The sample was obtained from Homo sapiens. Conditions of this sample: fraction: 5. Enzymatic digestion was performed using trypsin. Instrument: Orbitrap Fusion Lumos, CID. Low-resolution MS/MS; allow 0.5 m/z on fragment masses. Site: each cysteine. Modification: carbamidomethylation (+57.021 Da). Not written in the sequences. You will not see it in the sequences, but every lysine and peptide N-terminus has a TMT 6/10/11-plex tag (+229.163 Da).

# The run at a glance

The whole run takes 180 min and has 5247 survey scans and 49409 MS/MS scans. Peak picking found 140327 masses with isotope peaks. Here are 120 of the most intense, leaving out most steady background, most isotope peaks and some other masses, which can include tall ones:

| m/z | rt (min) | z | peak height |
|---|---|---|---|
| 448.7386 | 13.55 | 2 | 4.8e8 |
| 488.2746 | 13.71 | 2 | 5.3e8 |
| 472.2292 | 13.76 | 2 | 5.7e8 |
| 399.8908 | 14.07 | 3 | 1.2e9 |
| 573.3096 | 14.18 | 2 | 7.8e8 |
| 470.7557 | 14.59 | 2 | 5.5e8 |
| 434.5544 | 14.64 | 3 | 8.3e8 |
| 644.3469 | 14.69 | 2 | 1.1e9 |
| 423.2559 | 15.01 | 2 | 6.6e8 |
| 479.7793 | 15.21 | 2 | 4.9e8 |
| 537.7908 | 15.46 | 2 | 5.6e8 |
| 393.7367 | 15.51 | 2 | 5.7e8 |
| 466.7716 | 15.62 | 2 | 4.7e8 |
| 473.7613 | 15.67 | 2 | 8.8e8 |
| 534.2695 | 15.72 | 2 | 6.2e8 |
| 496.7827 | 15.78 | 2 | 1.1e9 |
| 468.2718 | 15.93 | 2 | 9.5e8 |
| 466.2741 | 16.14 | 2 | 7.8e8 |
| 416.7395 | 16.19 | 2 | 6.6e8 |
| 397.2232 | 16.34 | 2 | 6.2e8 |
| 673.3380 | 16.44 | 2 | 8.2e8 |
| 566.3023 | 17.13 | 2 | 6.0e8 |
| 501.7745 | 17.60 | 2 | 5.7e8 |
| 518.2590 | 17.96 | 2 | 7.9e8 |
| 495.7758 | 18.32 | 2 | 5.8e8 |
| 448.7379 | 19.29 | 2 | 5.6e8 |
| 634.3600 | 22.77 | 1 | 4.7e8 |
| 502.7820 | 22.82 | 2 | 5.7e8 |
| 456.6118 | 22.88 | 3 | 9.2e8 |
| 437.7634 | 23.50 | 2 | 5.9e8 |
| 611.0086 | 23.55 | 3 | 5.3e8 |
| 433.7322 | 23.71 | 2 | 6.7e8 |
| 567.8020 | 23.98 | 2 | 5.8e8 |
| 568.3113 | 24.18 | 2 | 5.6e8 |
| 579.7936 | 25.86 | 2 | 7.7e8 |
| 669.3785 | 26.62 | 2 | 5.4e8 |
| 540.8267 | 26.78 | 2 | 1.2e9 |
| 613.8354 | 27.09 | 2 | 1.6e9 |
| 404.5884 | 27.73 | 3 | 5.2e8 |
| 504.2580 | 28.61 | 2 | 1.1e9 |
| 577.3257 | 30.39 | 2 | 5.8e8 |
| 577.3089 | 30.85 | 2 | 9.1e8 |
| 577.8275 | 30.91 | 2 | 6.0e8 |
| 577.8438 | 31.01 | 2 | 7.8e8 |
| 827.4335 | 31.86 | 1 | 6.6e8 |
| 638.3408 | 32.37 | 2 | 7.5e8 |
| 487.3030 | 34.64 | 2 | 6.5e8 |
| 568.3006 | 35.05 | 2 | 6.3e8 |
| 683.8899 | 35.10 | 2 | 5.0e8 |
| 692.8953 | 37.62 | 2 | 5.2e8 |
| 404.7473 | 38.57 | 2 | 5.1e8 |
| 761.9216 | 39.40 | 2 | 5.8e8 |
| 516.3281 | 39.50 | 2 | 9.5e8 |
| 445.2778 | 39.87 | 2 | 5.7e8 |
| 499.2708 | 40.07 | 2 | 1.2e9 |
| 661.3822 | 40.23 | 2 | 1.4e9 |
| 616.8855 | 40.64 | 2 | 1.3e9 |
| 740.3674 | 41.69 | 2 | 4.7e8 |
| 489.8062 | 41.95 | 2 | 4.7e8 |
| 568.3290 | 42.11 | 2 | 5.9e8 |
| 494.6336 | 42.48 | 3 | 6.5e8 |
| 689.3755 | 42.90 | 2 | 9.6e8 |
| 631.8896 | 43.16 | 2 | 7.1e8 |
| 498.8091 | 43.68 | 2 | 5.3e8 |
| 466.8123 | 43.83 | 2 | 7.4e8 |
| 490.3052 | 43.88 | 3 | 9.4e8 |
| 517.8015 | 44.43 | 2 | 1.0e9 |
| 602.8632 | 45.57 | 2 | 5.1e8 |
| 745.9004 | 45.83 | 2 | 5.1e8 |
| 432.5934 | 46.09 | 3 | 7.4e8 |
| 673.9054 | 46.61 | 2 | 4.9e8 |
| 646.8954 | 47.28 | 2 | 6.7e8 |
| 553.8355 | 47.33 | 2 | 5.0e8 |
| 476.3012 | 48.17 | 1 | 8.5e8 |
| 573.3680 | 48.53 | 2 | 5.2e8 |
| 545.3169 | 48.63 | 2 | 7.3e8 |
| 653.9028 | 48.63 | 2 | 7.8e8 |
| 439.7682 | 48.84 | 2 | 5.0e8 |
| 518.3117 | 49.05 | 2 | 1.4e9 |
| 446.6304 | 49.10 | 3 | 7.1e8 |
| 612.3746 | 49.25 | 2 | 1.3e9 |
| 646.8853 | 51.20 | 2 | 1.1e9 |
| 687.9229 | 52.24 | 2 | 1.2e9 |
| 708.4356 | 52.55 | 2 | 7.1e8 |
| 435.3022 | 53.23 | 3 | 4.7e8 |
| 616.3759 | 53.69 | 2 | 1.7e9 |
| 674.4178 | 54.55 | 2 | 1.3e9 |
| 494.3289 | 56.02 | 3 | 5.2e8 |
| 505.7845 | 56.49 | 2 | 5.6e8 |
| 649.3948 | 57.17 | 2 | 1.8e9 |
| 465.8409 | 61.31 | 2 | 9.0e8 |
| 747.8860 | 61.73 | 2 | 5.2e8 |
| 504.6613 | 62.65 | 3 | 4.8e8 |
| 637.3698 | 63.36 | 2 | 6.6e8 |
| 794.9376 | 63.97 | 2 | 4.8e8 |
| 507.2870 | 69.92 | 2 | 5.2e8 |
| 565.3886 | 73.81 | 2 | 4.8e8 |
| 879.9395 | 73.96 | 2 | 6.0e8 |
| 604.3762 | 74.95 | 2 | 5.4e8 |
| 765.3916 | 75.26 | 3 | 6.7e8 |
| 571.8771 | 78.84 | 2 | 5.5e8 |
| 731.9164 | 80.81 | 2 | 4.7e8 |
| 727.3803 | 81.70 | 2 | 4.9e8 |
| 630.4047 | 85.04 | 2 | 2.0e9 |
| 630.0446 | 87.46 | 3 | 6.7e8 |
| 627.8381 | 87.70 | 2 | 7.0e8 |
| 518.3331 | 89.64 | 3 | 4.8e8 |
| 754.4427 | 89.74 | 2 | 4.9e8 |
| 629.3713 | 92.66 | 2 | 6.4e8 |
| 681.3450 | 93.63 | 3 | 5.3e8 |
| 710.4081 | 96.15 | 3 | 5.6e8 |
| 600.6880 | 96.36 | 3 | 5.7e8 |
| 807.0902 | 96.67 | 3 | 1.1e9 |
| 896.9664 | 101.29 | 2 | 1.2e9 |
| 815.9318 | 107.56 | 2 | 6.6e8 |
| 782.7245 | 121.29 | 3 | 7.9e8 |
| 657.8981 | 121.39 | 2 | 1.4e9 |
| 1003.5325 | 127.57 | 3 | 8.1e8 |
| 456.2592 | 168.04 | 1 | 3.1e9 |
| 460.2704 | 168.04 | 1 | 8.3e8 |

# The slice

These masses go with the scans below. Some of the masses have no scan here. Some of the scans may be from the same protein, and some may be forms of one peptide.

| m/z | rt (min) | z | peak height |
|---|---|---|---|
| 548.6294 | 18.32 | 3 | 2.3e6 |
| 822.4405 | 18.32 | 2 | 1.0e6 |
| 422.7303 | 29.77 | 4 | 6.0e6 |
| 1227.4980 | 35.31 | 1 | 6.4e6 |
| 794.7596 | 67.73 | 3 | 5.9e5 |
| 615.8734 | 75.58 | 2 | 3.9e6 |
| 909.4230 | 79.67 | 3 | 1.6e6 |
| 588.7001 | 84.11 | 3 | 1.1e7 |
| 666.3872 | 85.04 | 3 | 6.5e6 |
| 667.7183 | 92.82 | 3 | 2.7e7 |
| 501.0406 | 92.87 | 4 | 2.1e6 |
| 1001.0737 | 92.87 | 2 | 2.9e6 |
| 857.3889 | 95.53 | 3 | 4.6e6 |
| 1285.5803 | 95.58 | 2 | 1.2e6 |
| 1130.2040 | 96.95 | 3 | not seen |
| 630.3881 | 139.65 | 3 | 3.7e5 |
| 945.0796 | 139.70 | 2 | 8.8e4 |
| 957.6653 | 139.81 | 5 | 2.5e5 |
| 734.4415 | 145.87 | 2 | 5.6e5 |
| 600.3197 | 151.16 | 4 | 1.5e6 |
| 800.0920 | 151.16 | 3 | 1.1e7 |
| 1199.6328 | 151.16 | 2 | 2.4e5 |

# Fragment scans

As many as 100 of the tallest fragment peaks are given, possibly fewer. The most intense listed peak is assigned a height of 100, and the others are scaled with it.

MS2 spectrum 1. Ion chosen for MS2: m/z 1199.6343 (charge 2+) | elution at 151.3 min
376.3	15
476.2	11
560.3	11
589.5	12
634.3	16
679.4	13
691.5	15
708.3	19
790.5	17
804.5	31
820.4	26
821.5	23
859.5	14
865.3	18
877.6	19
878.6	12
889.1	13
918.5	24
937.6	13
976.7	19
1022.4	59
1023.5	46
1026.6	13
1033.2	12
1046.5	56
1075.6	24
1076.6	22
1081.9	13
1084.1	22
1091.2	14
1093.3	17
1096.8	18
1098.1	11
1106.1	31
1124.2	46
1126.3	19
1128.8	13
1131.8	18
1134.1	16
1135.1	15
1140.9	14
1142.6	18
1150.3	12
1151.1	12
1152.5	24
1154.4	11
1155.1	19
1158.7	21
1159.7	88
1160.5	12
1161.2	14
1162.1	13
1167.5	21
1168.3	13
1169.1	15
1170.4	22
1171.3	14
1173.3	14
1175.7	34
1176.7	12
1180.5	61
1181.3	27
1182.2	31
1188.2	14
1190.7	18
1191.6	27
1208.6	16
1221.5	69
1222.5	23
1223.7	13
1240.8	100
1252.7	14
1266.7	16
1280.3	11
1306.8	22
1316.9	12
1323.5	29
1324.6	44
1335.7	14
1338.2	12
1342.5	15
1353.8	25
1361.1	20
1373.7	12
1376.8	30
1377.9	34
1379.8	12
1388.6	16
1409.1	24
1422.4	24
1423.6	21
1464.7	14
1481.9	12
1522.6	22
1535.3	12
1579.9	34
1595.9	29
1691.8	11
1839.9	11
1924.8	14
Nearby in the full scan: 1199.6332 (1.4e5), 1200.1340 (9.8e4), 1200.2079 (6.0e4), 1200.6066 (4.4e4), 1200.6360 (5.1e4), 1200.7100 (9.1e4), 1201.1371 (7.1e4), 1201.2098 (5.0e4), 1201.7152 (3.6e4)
Matches:
  DGGTFISDADDVVSAMIVK (probable, 90%)
Source protein: Protein IWS1 homolog (IWS1, Q96ST2)
Matched peaks: y1+ 376.3 | b4+ 560.3 | a5+ 679.4 | y5+ 790.5 | b6+ 820.4 | y6-H2O+ 859.5 | y6+ 877.6 | y6+ isotope 878.6 | y7+ 976.7 | b8+ 1022.4 | b8+ isotope 1023.5 | y8+ 1075.6 | b10+ 1208.6 | b11+ 1323.5 | y11+ 1376.8 | y14+ 1691.8

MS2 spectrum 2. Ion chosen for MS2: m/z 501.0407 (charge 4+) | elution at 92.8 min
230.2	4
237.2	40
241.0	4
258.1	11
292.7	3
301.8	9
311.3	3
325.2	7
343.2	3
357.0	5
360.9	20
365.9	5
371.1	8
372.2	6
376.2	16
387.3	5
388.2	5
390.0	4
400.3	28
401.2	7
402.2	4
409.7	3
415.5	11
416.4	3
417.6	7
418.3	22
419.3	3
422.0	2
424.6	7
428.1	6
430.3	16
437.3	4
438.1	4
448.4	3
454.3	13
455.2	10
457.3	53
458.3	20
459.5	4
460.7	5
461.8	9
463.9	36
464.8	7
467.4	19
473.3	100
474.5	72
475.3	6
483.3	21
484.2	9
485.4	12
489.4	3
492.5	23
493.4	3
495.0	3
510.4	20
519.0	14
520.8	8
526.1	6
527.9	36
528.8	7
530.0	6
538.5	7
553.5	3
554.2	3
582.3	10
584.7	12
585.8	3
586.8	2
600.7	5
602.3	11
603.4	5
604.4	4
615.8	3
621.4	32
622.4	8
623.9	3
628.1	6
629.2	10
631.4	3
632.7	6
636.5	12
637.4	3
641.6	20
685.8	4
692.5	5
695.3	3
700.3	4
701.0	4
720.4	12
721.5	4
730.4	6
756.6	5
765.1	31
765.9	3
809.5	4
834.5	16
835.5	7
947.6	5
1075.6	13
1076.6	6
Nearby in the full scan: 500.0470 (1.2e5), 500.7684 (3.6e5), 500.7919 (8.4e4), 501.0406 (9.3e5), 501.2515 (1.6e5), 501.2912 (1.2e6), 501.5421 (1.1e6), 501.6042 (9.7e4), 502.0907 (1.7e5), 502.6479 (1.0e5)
Matches:
  DLYVNIQPVQEPK (confident, 99%)
Source protein: RNA 3'-terminal phosphate cyclase (RTCA, O00442)
Matched peaks: y2++ 237.2 | y3++ 301.8 | b4++ 360.9 | y1+ 376.2 | y5++ 415.5 | a2+ 430.3 | y6++ 463.9 | y2+ 473.3 | y7-H2O++ 519.0 | y7++ 527.9 | y8++ 584.7 | y3+ 602.3 | b3+ 621.4 | b3+ isotope 622.4 | b9++ 636.5 | y9++ 641.6 | b4+ 720.4 | b4+ isotope 721.5 | y4+ 730.4 | b11++ 765.1 | b5+ 834.5 | b5+ isotope 835.5 | b6+ 947.6 | b7+ 1075.6 | b7+ isotope 1076.6

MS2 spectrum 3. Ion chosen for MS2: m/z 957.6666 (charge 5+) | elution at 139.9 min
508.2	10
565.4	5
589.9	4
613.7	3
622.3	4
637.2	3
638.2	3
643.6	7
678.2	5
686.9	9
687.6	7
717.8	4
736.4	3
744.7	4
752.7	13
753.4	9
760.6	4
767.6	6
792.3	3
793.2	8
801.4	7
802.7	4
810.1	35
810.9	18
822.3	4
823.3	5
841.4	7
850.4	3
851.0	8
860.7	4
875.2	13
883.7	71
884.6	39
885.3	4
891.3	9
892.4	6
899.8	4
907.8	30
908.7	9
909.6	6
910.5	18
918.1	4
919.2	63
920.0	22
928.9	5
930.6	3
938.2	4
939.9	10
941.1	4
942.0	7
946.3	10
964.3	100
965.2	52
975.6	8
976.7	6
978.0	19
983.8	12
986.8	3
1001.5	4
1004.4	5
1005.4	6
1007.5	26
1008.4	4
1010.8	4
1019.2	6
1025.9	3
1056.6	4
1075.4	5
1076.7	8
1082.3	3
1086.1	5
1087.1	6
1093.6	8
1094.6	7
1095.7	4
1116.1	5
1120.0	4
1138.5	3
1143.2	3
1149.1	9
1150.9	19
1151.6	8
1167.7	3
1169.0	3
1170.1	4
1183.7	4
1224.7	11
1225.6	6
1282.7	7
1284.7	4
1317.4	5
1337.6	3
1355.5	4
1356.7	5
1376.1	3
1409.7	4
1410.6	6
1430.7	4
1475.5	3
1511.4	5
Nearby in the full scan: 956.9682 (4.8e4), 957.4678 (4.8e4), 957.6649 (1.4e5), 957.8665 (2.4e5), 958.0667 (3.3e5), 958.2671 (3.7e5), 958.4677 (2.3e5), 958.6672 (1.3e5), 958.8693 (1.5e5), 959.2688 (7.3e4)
Matches:
  TFLYSEEQKDNIPFEFDADSLAFDMENDPVM[+15.9949]GTHK (probable, 95%)
Source protein: Nitric oxide-associated protein 1 (NOA1, Q8NC60)
Matched peaks: y7++ 508.2 | y10++ 686.9 | y11++ 752.7 | y12++ 810.1 | b5+ 841.4 | y13++ 883.7 | b11++ 907.8 | y14++ 919.2 | b12++ 964.3 | y15++ 975.6 | y17++ 1076.7 | b15++ 1150.9

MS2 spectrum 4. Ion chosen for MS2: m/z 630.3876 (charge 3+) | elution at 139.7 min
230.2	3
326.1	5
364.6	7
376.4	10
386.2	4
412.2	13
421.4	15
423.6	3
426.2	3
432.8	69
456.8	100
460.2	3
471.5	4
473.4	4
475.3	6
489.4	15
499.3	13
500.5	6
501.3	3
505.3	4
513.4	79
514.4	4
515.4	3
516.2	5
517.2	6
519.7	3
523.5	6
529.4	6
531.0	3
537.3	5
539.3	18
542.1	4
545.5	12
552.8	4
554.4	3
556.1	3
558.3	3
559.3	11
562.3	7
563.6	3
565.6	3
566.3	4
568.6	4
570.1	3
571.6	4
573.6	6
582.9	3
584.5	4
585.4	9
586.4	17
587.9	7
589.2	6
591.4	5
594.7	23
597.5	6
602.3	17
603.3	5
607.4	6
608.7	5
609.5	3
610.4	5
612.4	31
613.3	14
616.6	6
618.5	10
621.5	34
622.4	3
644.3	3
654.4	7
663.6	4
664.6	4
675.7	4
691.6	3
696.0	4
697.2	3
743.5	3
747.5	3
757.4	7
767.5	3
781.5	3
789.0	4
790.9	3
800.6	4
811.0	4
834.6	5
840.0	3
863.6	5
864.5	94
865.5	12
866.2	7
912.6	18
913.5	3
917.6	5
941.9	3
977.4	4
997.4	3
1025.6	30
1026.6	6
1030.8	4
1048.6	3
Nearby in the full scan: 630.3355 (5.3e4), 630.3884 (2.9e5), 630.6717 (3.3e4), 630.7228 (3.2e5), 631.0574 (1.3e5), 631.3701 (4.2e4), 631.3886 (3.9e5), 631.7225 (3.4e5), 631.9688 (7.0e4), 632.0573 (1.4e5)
Matches:
  GGGLITLALPLDYK (confident, 99%)
Source protein: Cadherin EGF LAG seven-pass G-type receptor 1 (CELSR1, Q9NYQ6)
Matched peaks: y1+ 376.4 | b7-H2O++ 412.2 | b7++ 421.4 | y5++ 432.8 | b8++ 456.8 | y6++ 489.4 | b9++ 513.4 | y2+ 539.3 | b11++ 618.5 | y3+ 654.4 | y4+ 767.5 | y5+ 864.5 | y5+ isotope 865.5 | b8+ 912.6 | b8+ isotope 913.5 | b9+ 1025.6 | b9+ isotope 1026.6 | y7+ 1048.6

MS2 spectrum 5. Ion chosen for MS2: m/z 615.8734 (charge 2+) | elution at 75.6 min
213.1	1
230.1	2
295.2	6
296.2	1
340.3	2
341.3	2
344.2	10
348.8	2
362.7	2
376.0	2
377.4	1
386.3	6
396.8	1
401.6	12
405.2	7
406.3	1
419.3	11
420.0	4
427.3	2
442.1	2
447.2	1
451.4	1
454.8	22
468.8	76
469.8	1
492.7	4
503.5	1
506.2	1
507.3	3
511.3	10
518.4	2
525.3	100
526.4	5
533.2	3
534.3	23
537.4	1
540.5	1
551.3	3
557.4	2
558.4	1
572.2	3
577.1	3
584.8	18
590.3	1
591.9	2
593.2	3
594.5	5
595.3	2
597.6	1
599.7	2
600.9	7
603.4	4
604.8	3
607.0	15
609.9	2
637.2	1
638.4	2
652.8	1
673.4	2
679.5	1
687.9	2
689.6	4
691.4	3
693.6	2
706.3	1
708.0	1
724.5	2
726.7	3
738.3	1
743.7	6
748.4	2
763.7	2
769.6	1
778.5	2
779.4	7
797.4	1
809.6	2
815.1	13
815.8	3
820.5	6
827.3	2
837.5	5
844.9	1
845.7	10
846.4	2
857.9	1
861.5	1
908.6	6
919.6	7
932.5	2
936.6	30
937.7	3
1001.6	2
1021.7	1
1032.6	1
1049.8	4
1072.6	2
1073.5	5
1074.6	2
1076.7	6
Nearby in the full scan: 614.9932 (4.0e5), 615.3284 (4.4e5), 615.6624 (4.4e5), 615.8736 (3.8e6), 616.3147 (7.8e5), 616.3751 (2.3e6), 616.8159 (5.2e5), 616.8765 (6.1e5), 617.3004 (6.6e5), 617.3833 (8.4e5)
Matches:
  RPGPSLVLY (confident, 99%)
Source protein: Nitric oxide-associated protein 1 (NOA1, Q8NC60)
Matched peaks: y2+ 295.2 | b1+ 386.3 | b6++ 419.3 | b7++ 468.8 | y4+ 507.3 | b8++ 525.3 | y5+ 594.5 | precursor-H2O++ 607.0 | y6-H2O+ 673.4 | y6+ 691.4 | b6-NH3+ 820.5 | b6+ 837.5 | y8+ 845.7 | a7+ 908.6 | b7-NH3+ 919.6 | b7+ 936.6 | b7+ isotope 937.7 | b8+ 1049.8

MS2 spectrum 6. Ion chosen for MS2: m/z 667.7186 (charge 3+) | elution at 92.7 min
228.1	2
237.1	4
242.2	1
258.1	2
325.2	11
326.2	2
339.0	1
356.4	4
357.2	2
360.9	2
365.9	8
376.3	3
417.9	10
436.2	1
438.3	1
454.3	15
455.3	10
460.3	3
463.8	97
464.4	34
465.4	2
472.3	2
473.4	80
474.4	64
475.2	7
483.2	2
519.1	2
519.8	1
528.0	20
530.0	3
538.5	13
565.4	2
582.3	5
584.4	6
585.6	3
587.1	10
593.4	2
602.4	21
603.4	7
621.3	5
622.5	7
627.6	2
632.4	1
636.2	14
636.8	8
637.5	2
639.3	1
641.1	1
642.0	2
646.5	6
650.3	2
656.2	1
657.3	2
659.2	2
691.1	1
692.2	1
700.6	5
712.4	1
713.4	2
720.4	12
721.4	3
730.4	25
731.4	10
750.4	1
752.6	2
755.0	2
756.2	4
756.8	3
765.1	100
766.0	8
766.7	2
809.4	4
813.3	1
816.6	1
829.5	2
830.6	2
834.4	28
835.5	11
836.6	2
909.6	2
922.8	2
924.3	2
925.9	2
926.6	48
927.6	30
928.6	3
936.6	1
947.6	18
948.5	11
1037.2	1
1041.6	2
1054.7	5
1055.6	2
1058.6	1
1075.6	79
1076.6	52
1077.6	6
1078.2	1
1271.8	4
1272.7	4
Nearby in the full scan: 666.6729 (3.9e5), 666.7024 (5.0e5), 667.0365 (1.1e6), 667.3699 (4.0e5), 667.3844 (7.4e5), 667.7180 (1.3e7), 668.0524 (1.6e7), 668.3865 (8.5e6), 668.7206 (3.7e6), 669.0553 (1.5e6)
Same neutral mass as scan 2, at another charge and at about the same time. The peaks in common include scan 2's b9++, b11++, y1+, y2+, y3+, y4+, y6++ and y7++.
Matches:
  DLYVNIQPVQEPK (confident, 99%)
Source protein: RNA 3'-terminal phosphate cyclase (RTCA, O00442)
Matched peaks: y4++ 365.9 | y1+ 376.3 | b5++ 417.9 | y6++ 463.8 | y2+ 473.4 | y7++ 528.0 | b7++ 538.5 | b8++ 587.1 | y3+ 602.4 | b3+ 621.3 | b9++ 636.2 | b10++ 700.6 | b4+ 720.4 | b4+ isotope 721.4 | y4+ 730.4 | y4+ isotope 731.4 | b11++ 765.1 | b5+ 834.4 | b5+ isotope 835.5 | y6-NH3+ 909.6 | y6+ 926.6 | y6+ isotope 927.6 | b6+ 947.6 | b6+ isotope 948.5 | y7+ 1054.7 | y7+ isotope 1055.6 | b7+ 1075.6 | b7+ isotope 1076.6 | b9+ 1271.8 | b9+ isotope 1272.7

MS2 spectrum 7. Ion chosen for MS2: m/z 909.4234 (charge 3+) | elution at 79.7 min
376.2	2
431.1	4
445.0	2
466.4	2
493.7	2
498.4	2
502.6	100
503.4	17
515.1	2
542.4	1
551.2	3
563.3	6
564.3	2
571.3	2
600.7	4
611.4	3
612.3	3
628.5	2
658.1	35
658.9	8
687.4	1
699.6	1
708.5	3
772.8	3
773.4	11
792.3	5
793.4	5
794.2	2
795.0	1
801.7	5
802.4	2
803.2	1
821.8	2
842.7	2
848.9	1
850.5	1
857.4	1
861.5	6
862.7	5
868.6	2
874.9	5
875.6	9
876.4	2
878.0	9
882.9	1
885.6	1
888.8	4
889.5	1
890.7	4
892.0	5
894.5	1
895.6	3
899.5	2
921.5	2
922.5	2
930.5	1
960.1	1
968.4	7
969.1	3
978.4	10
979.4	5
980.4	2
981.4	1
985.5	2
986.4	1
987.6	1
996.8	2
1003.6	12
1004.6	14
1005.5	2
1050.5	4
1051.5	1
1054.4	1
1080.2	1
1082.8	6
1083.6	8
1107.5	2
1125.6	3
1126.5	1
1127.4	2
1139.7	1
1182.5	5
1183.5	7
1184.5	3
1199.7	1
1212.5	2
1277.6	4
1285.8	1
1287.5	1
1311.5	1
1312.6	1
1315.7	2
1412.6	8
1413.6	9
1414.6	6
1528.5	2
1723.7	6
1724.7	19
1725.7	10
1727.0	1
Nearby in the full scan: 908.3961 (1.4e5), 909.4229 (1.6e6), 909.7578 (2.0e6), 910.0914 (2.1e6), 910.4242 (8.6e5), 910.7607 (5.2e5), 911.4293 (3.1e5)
Matches:
  RELPYDPVDTEGFGEGGDMQER (confident, 99%)
Source protein: Nitric oxide-associated protein 1 (NOA1, Q8NC60)
Matched peaks: b5++ 445.0 | b6++ 502.6 | b3-NH3+ 611.4 | b9++ 658.1 | b11++ 773.4 | y7+ 792.3 | b13++ 874.9 | y9+ 978.4 | y9+ isotope 979.4 | b6+ 1003.6 | b7-NH3+ 1083.6 | y12+ 1311.5 | y12+ isotope 1312.6 | y13+ 1412.6 | y16+ 1723.7

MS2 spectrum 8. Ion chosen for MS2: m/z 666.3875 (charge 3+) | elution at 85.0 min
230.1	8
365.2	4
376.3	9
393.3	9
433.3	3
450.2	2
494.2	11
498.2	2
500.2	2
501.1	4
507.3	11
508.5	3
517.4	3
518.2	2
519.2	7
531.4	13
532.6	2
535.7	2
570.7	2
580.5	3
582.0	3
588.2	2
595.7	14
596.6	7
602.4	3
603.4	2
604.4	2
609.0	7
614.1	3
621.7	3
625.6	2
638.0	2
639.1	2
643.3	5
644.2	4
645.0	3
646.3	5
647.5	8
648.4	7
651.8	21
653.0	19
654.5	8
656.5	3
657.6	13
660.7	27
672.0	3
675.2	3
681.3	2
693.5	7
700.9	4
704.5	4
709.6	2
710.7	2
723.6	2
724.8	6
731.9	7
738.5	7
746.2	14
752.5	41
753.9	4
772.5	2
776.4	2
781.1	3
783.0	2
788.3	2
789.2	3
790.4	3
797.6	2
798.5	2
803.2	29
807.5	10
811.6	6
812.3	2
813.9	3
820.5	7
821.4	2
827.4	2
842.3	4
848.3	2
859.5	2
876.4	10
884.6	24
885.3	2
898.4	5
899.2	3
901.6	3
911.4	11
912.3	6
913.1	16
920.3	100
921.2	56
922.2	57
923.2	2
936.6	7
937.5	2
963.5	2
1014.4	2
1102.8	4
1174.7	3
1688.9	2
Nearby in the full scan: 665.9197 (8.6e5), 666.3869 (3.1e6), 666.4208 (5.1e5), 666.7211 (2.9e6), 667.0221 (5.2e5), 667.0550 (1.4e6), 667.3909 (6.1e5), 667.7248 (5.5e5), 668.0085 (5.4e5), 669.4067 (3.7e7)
Matches:
  YTPLKENWMK (confident, 99%)
Source protein: RNA-binding protein PNO1 (PNO1, Q9NRX1)
Matched peaks: a1+ 365.2 | y1+ 376.3 | b1+ 393.3 | b2+ 494.2 | y2+ 507.3 | b5++ 531.4 | b6++ 595.7 | y6++ 647.5 | precursor-H2O+++ 660.7 | y3+ 693.5 | b4+ 704.5 | b8++ 746.2 | y8++ 752.5 | y9++ 803.2 | y4+ 807.5 | b9++ 811.6 | y5+ 936.6 | y5+ isotope 937.5

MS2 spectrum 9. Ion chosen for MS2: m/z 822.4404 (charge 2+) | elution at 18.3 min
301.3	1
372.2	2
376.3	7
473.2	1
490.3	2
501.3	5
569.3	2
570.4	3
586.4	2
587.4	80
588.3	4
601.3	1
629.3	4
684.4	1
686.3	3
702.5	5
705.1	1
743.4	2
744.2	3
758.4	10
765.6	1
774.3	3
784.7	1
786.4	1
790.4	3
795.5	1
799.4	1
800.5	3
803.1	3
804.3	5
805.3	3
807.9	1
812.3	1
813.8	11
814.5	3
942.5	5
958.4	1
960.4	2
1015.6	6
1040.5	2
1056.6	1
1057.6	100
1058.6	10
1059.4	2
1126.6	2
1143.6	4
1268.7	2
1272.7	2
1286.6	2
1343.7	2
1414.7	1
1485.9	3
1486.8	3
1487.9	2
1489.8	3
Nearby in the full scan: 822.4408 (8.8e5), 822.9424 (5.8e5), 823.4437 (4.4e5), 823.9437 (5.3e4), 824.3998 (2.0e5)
Matches:
  AAEQGQQDPNK (confident, 99%)
Source protein: Amyloid beta precursor protein binding family B member 2 (APBB2, Q92870)
Matched peaks: b1+ 301.3 | b2+ 372.2 | y1+ 376.3 | y2+ 490.3 | b3+ 501.3 | y3-H2O+ 569.3 | y3-NH3+ 570.4 | y3+ 587.4 | y3+ isotope 588.3 | b4+ 629.3 | b5+ 686.3 | y4+ 702.5 | precursor-H2O++ 813.8 | b6+ 814.5 | b7+ 942.5 | y7+ 1015.6 | b8-NH3+ 1040.5 | b8+ 1057.6 | b8+ isotope 1058.6 | y8+ 1143.6 | b10+ 1268.7 | y10+ 1343.7

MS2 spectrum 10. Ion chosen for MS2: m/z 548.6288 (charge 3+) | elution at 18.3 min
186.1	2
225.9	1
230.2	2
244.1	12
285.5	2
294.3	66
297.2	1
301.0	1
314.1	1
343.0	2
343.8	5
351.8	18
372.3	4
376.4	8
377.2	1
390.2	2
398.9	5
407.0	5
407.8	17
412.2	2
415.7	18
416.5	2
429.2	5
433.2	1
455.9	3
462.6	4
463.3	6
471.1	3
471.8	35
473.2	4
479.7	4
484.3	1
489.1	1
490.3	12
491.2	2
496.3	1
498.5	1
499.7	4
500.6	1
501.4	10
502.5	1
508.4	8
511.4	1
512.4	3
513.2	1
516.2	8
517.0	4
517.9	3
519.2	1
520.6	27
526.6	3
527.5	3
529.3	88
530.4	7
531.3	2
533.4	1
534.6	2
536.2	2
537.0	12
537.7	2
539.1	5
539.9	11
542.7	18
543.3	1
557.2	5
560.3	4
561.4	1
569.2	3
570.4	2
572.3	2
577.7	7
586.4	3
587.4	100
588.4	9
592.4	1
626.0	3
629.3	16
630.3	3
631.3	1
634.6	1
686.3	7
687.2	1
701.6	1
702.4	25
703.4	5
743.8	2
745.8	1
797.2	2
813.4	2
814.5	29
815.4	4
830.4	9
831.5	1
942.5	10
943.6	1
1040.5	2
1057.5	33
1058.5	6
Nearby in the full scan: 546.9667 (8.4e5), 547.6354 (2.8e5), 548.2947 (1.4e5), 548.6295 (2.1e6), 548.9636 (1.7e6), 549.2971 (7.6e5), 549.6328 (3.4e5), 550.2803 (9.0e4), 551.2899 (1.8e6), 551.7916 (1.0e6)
Same neutral mass as scan 9, in a different charge state and at about the same time. The peaks in common include scan 9's b5+, b6+, b7+, b8+, y1+, y2+, y3+ and y4+.
Matches:
  AAEQGQQDPNK (confident, 99%)
Source protein: Amyloid beta precursor protein binding family B member 2 (APBB2, Q92870)
Matched peaks: y3++ 294.3 | b5++ 343.8 | y4++ 351.8 | b2+ 372.3 | y1+ 376.4 | y1+ isotope 377.2 | b6++ 407.8 | y5++ 415.7 | b7++ 471.8 | y6++ 479.7 | y2+ 490.3 | y2+ isotope 491.2 | b3+ 501.4 | b3+ isotope 502.5 | y7++ 508.4 | b8++ 529.3 | precursor-H2O+++ 542.7 | y3+ 587.4 | y3+ isotope 588.4 | b4+ 629.3 | b4+ isotope 630.3 | b5+ 686.3 | b5+ isotope 687.2 | y4+ 702.4 | y4+ isotope 703.4 | b6+ 814.5 | b6+ isotope 815.4 | y5+ 830.4 | y5+ isotope 831.5 | b7+ 942.5 | b7+ isotope 943.6 | b8-NH3+ 1040.5 | b8+ 1057.5 | b8+ isotope 1058.5

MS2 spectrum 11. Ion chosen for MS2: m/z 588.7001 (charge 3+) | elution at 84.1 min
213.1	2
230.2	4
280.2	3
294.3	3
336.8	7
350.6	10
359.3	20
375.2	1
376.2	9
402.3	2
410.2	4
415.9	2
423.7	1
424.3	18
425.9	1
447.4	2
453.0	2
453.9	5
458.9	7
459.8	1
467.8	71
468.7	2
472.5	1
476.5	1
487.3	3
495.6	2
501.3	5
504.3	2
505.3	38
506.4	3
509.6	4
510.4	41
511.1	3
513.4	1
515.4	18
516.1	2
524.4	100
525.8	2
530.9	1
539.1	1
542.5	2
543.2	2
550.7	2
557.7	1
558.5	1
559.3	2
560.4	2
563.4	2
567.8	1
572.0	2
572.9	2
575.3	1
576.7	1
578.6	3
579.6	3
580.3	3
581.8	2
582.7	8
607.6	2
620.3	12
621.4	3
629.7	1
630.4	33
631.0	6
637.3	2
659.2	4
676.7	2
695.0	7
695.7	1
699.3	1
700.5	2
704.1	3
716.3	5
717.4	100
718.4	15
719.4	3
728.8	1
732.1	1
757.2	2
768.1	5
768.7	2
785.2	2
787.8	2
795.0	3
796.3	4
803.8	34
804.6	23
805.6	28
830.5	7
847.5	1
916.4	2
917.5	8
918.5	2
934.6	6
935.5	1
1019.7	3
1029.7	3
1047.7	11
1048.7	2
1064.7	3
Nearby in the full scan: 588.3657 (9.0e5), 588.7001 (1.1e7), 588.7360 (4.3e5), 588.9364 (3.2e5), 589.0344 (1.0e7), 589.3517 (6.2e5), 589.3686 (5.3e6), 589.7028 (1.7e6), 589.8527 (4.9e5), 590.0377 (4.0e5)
Matches:
  KIFSIPDEK (confident, 99%)
Source protein: Ubiquitin carboxyl-terminal hydrolase 15 (USP15, Q9Y4E8)
Matched peaks: b1++ 294.3 | y4++ or y1-NH3+ 359.3 | y1+ 376.2 | b3++ 424.3 | b4++ 467.8 | y2-H2O+ 487.3 | y2+ 505.3 | y2+ isotope 506.4 | b5-H2O++ 515.4 | b5++ 524.4 | y3+ 620.3 | b7++ 630.4 | b8++ 695.0 | y4+ 717.4 | y4+ isotope 718.4 | y6+ 917.5 | y6+ isotope 918.5 | b4+ 934.6 | b4+ isotope 935.5 | b5-H2O+ 1029.7 | b5+ 1047.7 | b5+ isotope 1048.7 | y7+ 1064.7

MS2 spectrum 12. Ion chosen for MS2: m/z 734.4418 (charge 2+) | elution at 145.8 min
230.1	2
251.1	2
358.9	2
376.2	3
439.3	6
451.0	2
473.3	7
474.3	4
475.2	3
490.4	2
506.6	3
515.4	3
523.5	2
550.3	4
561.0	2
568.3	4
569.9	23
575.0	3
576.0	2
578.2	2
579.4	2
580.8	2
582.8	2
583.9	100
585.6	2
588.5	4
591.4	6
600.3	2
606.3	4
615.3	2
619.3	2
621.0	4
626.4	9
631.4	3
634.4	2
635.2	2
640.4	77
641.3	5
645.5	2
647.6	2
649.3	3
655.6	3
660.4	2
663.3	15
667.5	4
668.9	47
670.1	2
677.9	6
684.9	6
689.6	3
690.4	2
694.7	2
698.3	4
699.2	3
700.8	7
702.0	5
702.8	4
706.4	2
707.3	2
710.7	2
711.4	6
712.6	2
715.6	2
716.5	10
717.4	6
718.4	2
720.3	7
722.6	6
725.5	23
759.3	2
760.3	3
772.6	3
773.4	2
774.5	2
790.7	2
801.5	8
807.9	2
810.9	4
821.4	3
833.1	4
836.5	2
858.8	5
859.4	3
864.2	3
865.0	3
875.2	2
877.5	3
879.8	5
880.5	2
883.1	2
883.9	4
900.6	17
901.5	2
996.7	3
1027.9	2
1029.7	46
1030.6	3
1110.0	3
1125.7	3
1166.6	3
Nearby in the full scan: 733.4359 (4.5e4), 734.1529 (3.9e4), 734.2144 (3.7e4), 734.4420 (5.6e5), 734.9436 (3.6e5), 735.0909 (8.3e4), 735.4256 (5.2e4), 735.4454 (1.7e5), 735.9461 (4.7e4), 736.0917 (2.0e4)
Matches:
  IFTPIVEHLGL (confident, 99%)
Source protein: RNA-binding protein PNO1 (PNO1, Q9NRX1)
Matched peaks: y4+ 439.3 | b2+ 490.4 | y5-H2O+ 550.3 | y5+ 568.3 | b8++ 583.9 | b3+ 591.4 | b9++ 640.4 | a4+ 660.4 | b10++ 668.9 | precursor-H2O++ 725.5 | b5+ 801.5 | y8-H2O+ 859.4 | y8+ 877.5 | b6+ 900.6 | b6+ isotope 901.5 | b7+ 1029.7 | b7+ isotope 1030.6 | y10+ 1125.7 | b8+ 1166.6

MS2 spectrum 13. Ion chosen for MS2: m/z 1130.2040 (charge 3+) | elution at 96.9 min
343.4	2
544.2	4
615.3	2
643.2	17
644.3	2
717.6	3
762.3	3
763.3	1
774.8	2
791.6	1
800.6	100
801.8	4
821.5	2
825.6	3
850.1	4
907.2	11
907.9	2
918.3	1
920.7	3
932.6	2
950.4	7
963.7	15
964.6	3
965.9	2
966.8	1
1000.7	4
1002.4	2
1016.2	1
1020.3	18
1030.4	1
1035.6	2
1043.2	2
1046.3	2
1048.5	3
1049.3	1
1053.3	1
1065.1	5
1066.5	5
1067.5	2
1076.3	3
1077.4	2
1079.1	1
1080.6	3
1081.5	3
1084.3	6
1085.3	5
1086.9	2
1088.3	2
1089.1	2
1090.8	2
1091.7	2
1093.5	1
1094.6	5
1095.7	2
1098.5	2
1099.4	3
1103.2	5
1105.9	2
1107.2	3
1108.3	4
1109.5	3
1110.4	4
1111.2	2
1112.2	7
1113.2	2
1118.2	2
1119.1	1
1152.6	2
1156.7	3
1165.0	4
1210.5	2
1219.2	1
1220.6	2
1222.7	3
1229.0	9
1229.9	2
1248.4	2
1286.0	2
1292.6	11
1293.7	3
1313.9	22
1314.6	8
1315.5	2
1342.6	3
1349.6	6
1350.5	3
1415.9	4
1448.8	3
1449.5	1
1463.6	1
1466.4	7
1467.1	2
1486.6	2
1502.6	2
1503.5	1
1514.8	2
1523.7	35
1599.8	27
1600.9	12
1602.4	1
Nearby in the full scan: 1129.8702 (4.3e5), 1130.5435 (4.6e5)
Matches:
  SEDEEDAAKDTYIIECQGIGM[+15.9949]TNPNL isolated at M+1 (confident, 98%)
Source protein: RNA 3'-terminal phosphate cyclase (RTCA, O00442)
Matched peaks: b9++ 717.6 | y7+ 762.3 | y7+ isotope 763.3 | b12++ 907.2 | b13++ 963.7 | b14++ 1020.3 | b8+ 1076.3 | b8+ isotope 1077.4 | y18++ 1156.7 | y11+ 1220.6 | b17++ 1229.0 | b19++ 1313.9 | b22++ 1466.4

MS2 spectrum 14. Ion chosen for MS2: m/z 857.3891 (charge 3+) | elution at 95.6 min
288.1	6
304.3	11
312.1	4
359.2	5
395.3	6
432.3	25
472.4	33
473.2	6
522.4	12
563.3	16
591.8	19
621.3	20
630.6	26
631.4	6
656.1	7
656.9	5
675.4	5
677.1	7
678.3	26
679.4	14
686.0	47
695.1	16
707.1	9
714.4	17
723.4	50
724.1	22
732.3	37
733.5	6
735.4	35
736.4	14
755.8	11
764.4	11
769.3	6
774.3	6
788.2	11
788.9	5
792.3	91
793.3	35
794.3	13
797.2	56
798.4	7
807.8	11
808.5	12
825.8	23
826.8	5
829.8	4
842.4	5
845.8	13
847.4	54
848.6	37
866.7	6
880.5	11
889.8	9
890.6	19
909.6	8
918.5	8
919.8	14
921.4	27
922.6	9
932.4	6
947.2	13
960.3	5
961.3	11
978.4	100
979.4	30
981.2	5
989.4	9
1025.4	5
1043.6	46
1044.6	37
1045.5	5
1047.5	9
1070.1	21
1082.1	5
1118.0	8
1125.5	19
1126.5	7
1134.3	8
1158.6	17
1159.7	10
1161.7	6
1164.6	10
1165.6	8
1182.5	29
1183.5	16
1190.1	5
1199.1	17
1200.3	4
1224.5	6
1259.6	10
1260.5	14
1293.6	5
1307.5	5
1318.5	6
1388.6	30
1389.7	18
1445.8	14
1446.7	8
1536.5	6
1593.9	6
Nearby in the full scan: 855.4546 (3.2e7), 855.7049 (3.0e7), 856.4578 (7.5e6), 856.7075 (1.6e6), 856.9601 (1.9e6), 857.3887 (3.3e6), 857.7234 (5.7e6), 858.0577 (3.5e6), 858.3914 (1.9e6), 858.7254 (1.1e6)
Compared with scan 7, the neutral mass is about 156.10 Da lighter. Recurring here: that scan's y7+ and y9+. Moved by the same mass, divided by the ion's charge: scan 7's b6+ to 847.4 (b5+ here), b11++ to 695.1 (b10++ here), b13++ to 797.2 (b12++ here).
Matches:
  ELPYDPVDTEGFGEGGDMQER (confident, 99%)
Source protein: Nitric oxide-associated protein 1 (NOA1, Q8NC60)
Matched peaks: b1+ 359.2 | y3+ 432.3 | b2+ 472.4 | b2+ isotope 473.2 | y4+ 563.3 | y11++ 591.8 | y5+ 678.3 | y5+ isotope 679.4 | b10-H2O++ 686.0 | b10++ 695.1 | y13++ 707.1 | b4-H2O+ or b11-H2O++ 714.4 | b11++ 723.4 | b4+ 732.3 | b4+ isotope 733.5 | y6+ 735.4 | y6+ isotope 736.4 | y14++ 764.4 | y7-H2O+ 774.3 | y7+ 792.3 | y7+ isotope 793.3 | b12++ 797.2 | b5+ 847.4 | b5+ isotope 848.6 | b14++ 889.8 | b15-H2O++ 909.6 | b15++ 918.5 | y17++ 919.8 | y8+ 921.4 | y8+ isotope 922.6 | b16++ 947.2 | y9+ 978.4 | y9+ isotope 979.4 | b7+ 1043.6 | b7+ isotope 1044.6 | b18++ 1070.1 | y10+ 1125.5 | y10+ isotope 1126.5 | b19++ 1134.3 | b8+ 1158.6 | b8+ isotope 1159.7 | y11+ 1182.5 | y11+ isotope 1183.5 | b9+ 1259.6 | y12-H2O+ 1293.6 | b10+ 1388.6 | b10+ isotope 1389.7 | b11+ 1445.8 | b11+ isotope 1446.7

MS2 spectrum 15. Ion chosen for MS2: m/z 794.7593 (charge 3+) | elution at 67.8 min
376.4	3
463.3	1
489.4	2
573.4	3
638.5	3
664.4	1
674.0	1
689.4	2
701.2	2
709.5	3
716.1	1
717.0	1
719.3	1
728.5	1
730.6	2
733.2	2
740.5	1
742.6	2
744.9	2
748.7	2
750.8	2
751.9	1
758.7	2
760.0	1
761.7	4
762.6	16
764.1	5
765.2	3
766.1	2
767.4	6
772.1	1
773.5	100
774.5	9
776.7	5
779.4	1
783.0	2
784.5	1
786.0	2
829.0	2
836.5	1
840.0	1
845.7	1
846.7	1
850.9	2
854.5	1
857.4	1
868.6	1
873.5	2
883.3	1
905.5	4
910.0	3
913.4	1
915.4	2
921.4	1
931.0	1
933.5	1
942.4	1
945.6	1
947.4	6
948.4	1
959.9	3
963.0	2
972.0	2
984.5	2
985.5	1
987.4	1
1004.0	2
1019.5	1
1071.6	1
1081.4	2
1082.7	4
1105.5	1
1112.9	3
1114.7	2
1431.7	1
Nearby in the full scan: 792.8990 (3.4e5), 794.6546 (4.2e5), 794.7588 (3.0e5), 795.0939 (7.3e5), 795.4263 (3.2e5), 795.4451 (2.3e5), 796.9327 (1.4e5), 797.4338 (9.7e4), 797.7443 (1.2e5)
Matches:
  DIDSEKEAAM[+15.9949]EAEIK (confident, 99%)
Source protein: Transcription elongation regulator 1 (TCERG1, O14776)
Matched peaks: y1+ 376.4 | b3+ 573.4 | b7++ 638.5 | b9++ 709.5 | b10++ 783.0 | y12++ 905.5 | b14++ 1004.0

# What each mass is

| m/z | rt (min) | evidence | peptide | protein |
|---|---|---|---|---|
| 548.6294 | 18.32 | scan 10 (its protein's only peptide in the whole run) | AAEQGQQDPNK | APBB2 (rests on one peptide) |
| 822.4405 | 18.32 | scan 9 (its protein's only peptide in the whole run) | AAEQGQQDPNK | APBB2 (rests on one peptide) |
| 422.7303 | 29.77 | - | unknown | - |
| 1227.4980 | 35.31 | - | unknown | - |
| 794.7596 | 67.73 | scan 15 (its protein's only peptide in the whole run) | DIDSEKEAAM[+15.9949]EAEIK | TCERG1 (rests on one peptide) |
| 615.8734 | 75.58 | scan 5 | RPGPSLVLY | NOA1 |
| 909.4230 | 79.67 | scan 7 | RELPYDPVDTEGFGEGGDMQER | NOA1 |
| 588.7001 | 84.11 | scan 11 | KIFSIPDEK | USP15 |
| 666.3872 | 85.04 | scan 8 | YTPLKENWMK | PNO1 |
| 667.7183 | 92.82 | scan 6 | DLYVNIQPVQEPK | RTCA |
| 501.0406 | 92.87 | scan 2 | DLYVNIQPVQEPK | RTCA |
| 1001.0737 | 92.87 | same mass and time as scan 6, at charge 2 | DLYVNIQPVQEPK | RTCA |
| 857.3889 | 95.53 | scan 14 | ELPYDPVDTEGFGEGGDMQER | NOA1 |
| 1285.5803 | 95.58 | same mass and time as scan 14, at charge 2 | ELPYDPVDTEGFGEGGDMQER | NOA1 |
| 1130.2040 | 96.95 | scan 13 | SEDEEDAAKDTYIIECQGIGM[+15.9949]TNPNL isolated at M+1 | RTCA |
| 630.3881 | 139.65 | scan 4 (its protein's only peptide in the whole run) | GGGLITLALPLDYK | CELSR1 (rests on one peptide) |
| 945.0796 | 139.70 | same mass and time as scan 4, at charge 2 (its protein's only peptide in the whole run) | GGGLITLALPLDYK | CELSR1 (rests on one peptide) |
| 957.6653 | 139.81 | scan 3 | TFLYSEEQKDNIPFEFDADSLAFDMENDPVM[+15.9949]GTHK | NOA1 |
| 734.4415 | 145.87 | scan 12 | IFTPIVEHLGL | PNO1 |
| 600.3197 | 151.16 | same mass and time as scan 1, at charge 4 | DGGTFISDADDVVSAMIVK | IWS1 |
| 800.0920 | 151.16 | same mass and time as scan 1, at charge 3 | DGGTFISDADDVVSAMIVK | IWS1 |
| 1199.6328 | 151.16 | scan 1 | DGGTFISDADDVVSAMIVK | IWS1 |

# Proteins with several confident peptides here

- Scans 2, 6 and 13: 2 peptides of RNA 3'-terminal phosphate cyclase (RTCA, O00442). These scans cover residues 224-236 and 341-366 of its 366 residues.
- Scans 3, 5, 7 and 14: 4 peptides of Nitric oxide-associated protein 1 (NOA1, Q8NC60). These scans cover residues 50-71, 211-219 and 442-476 of its 698 residues.
- Scans 8 and 12: 2 peptides of RNA-binding protein PNO1 (PNO1, Q9NRX1). These scans cover residues 85-105 of its 252 residues.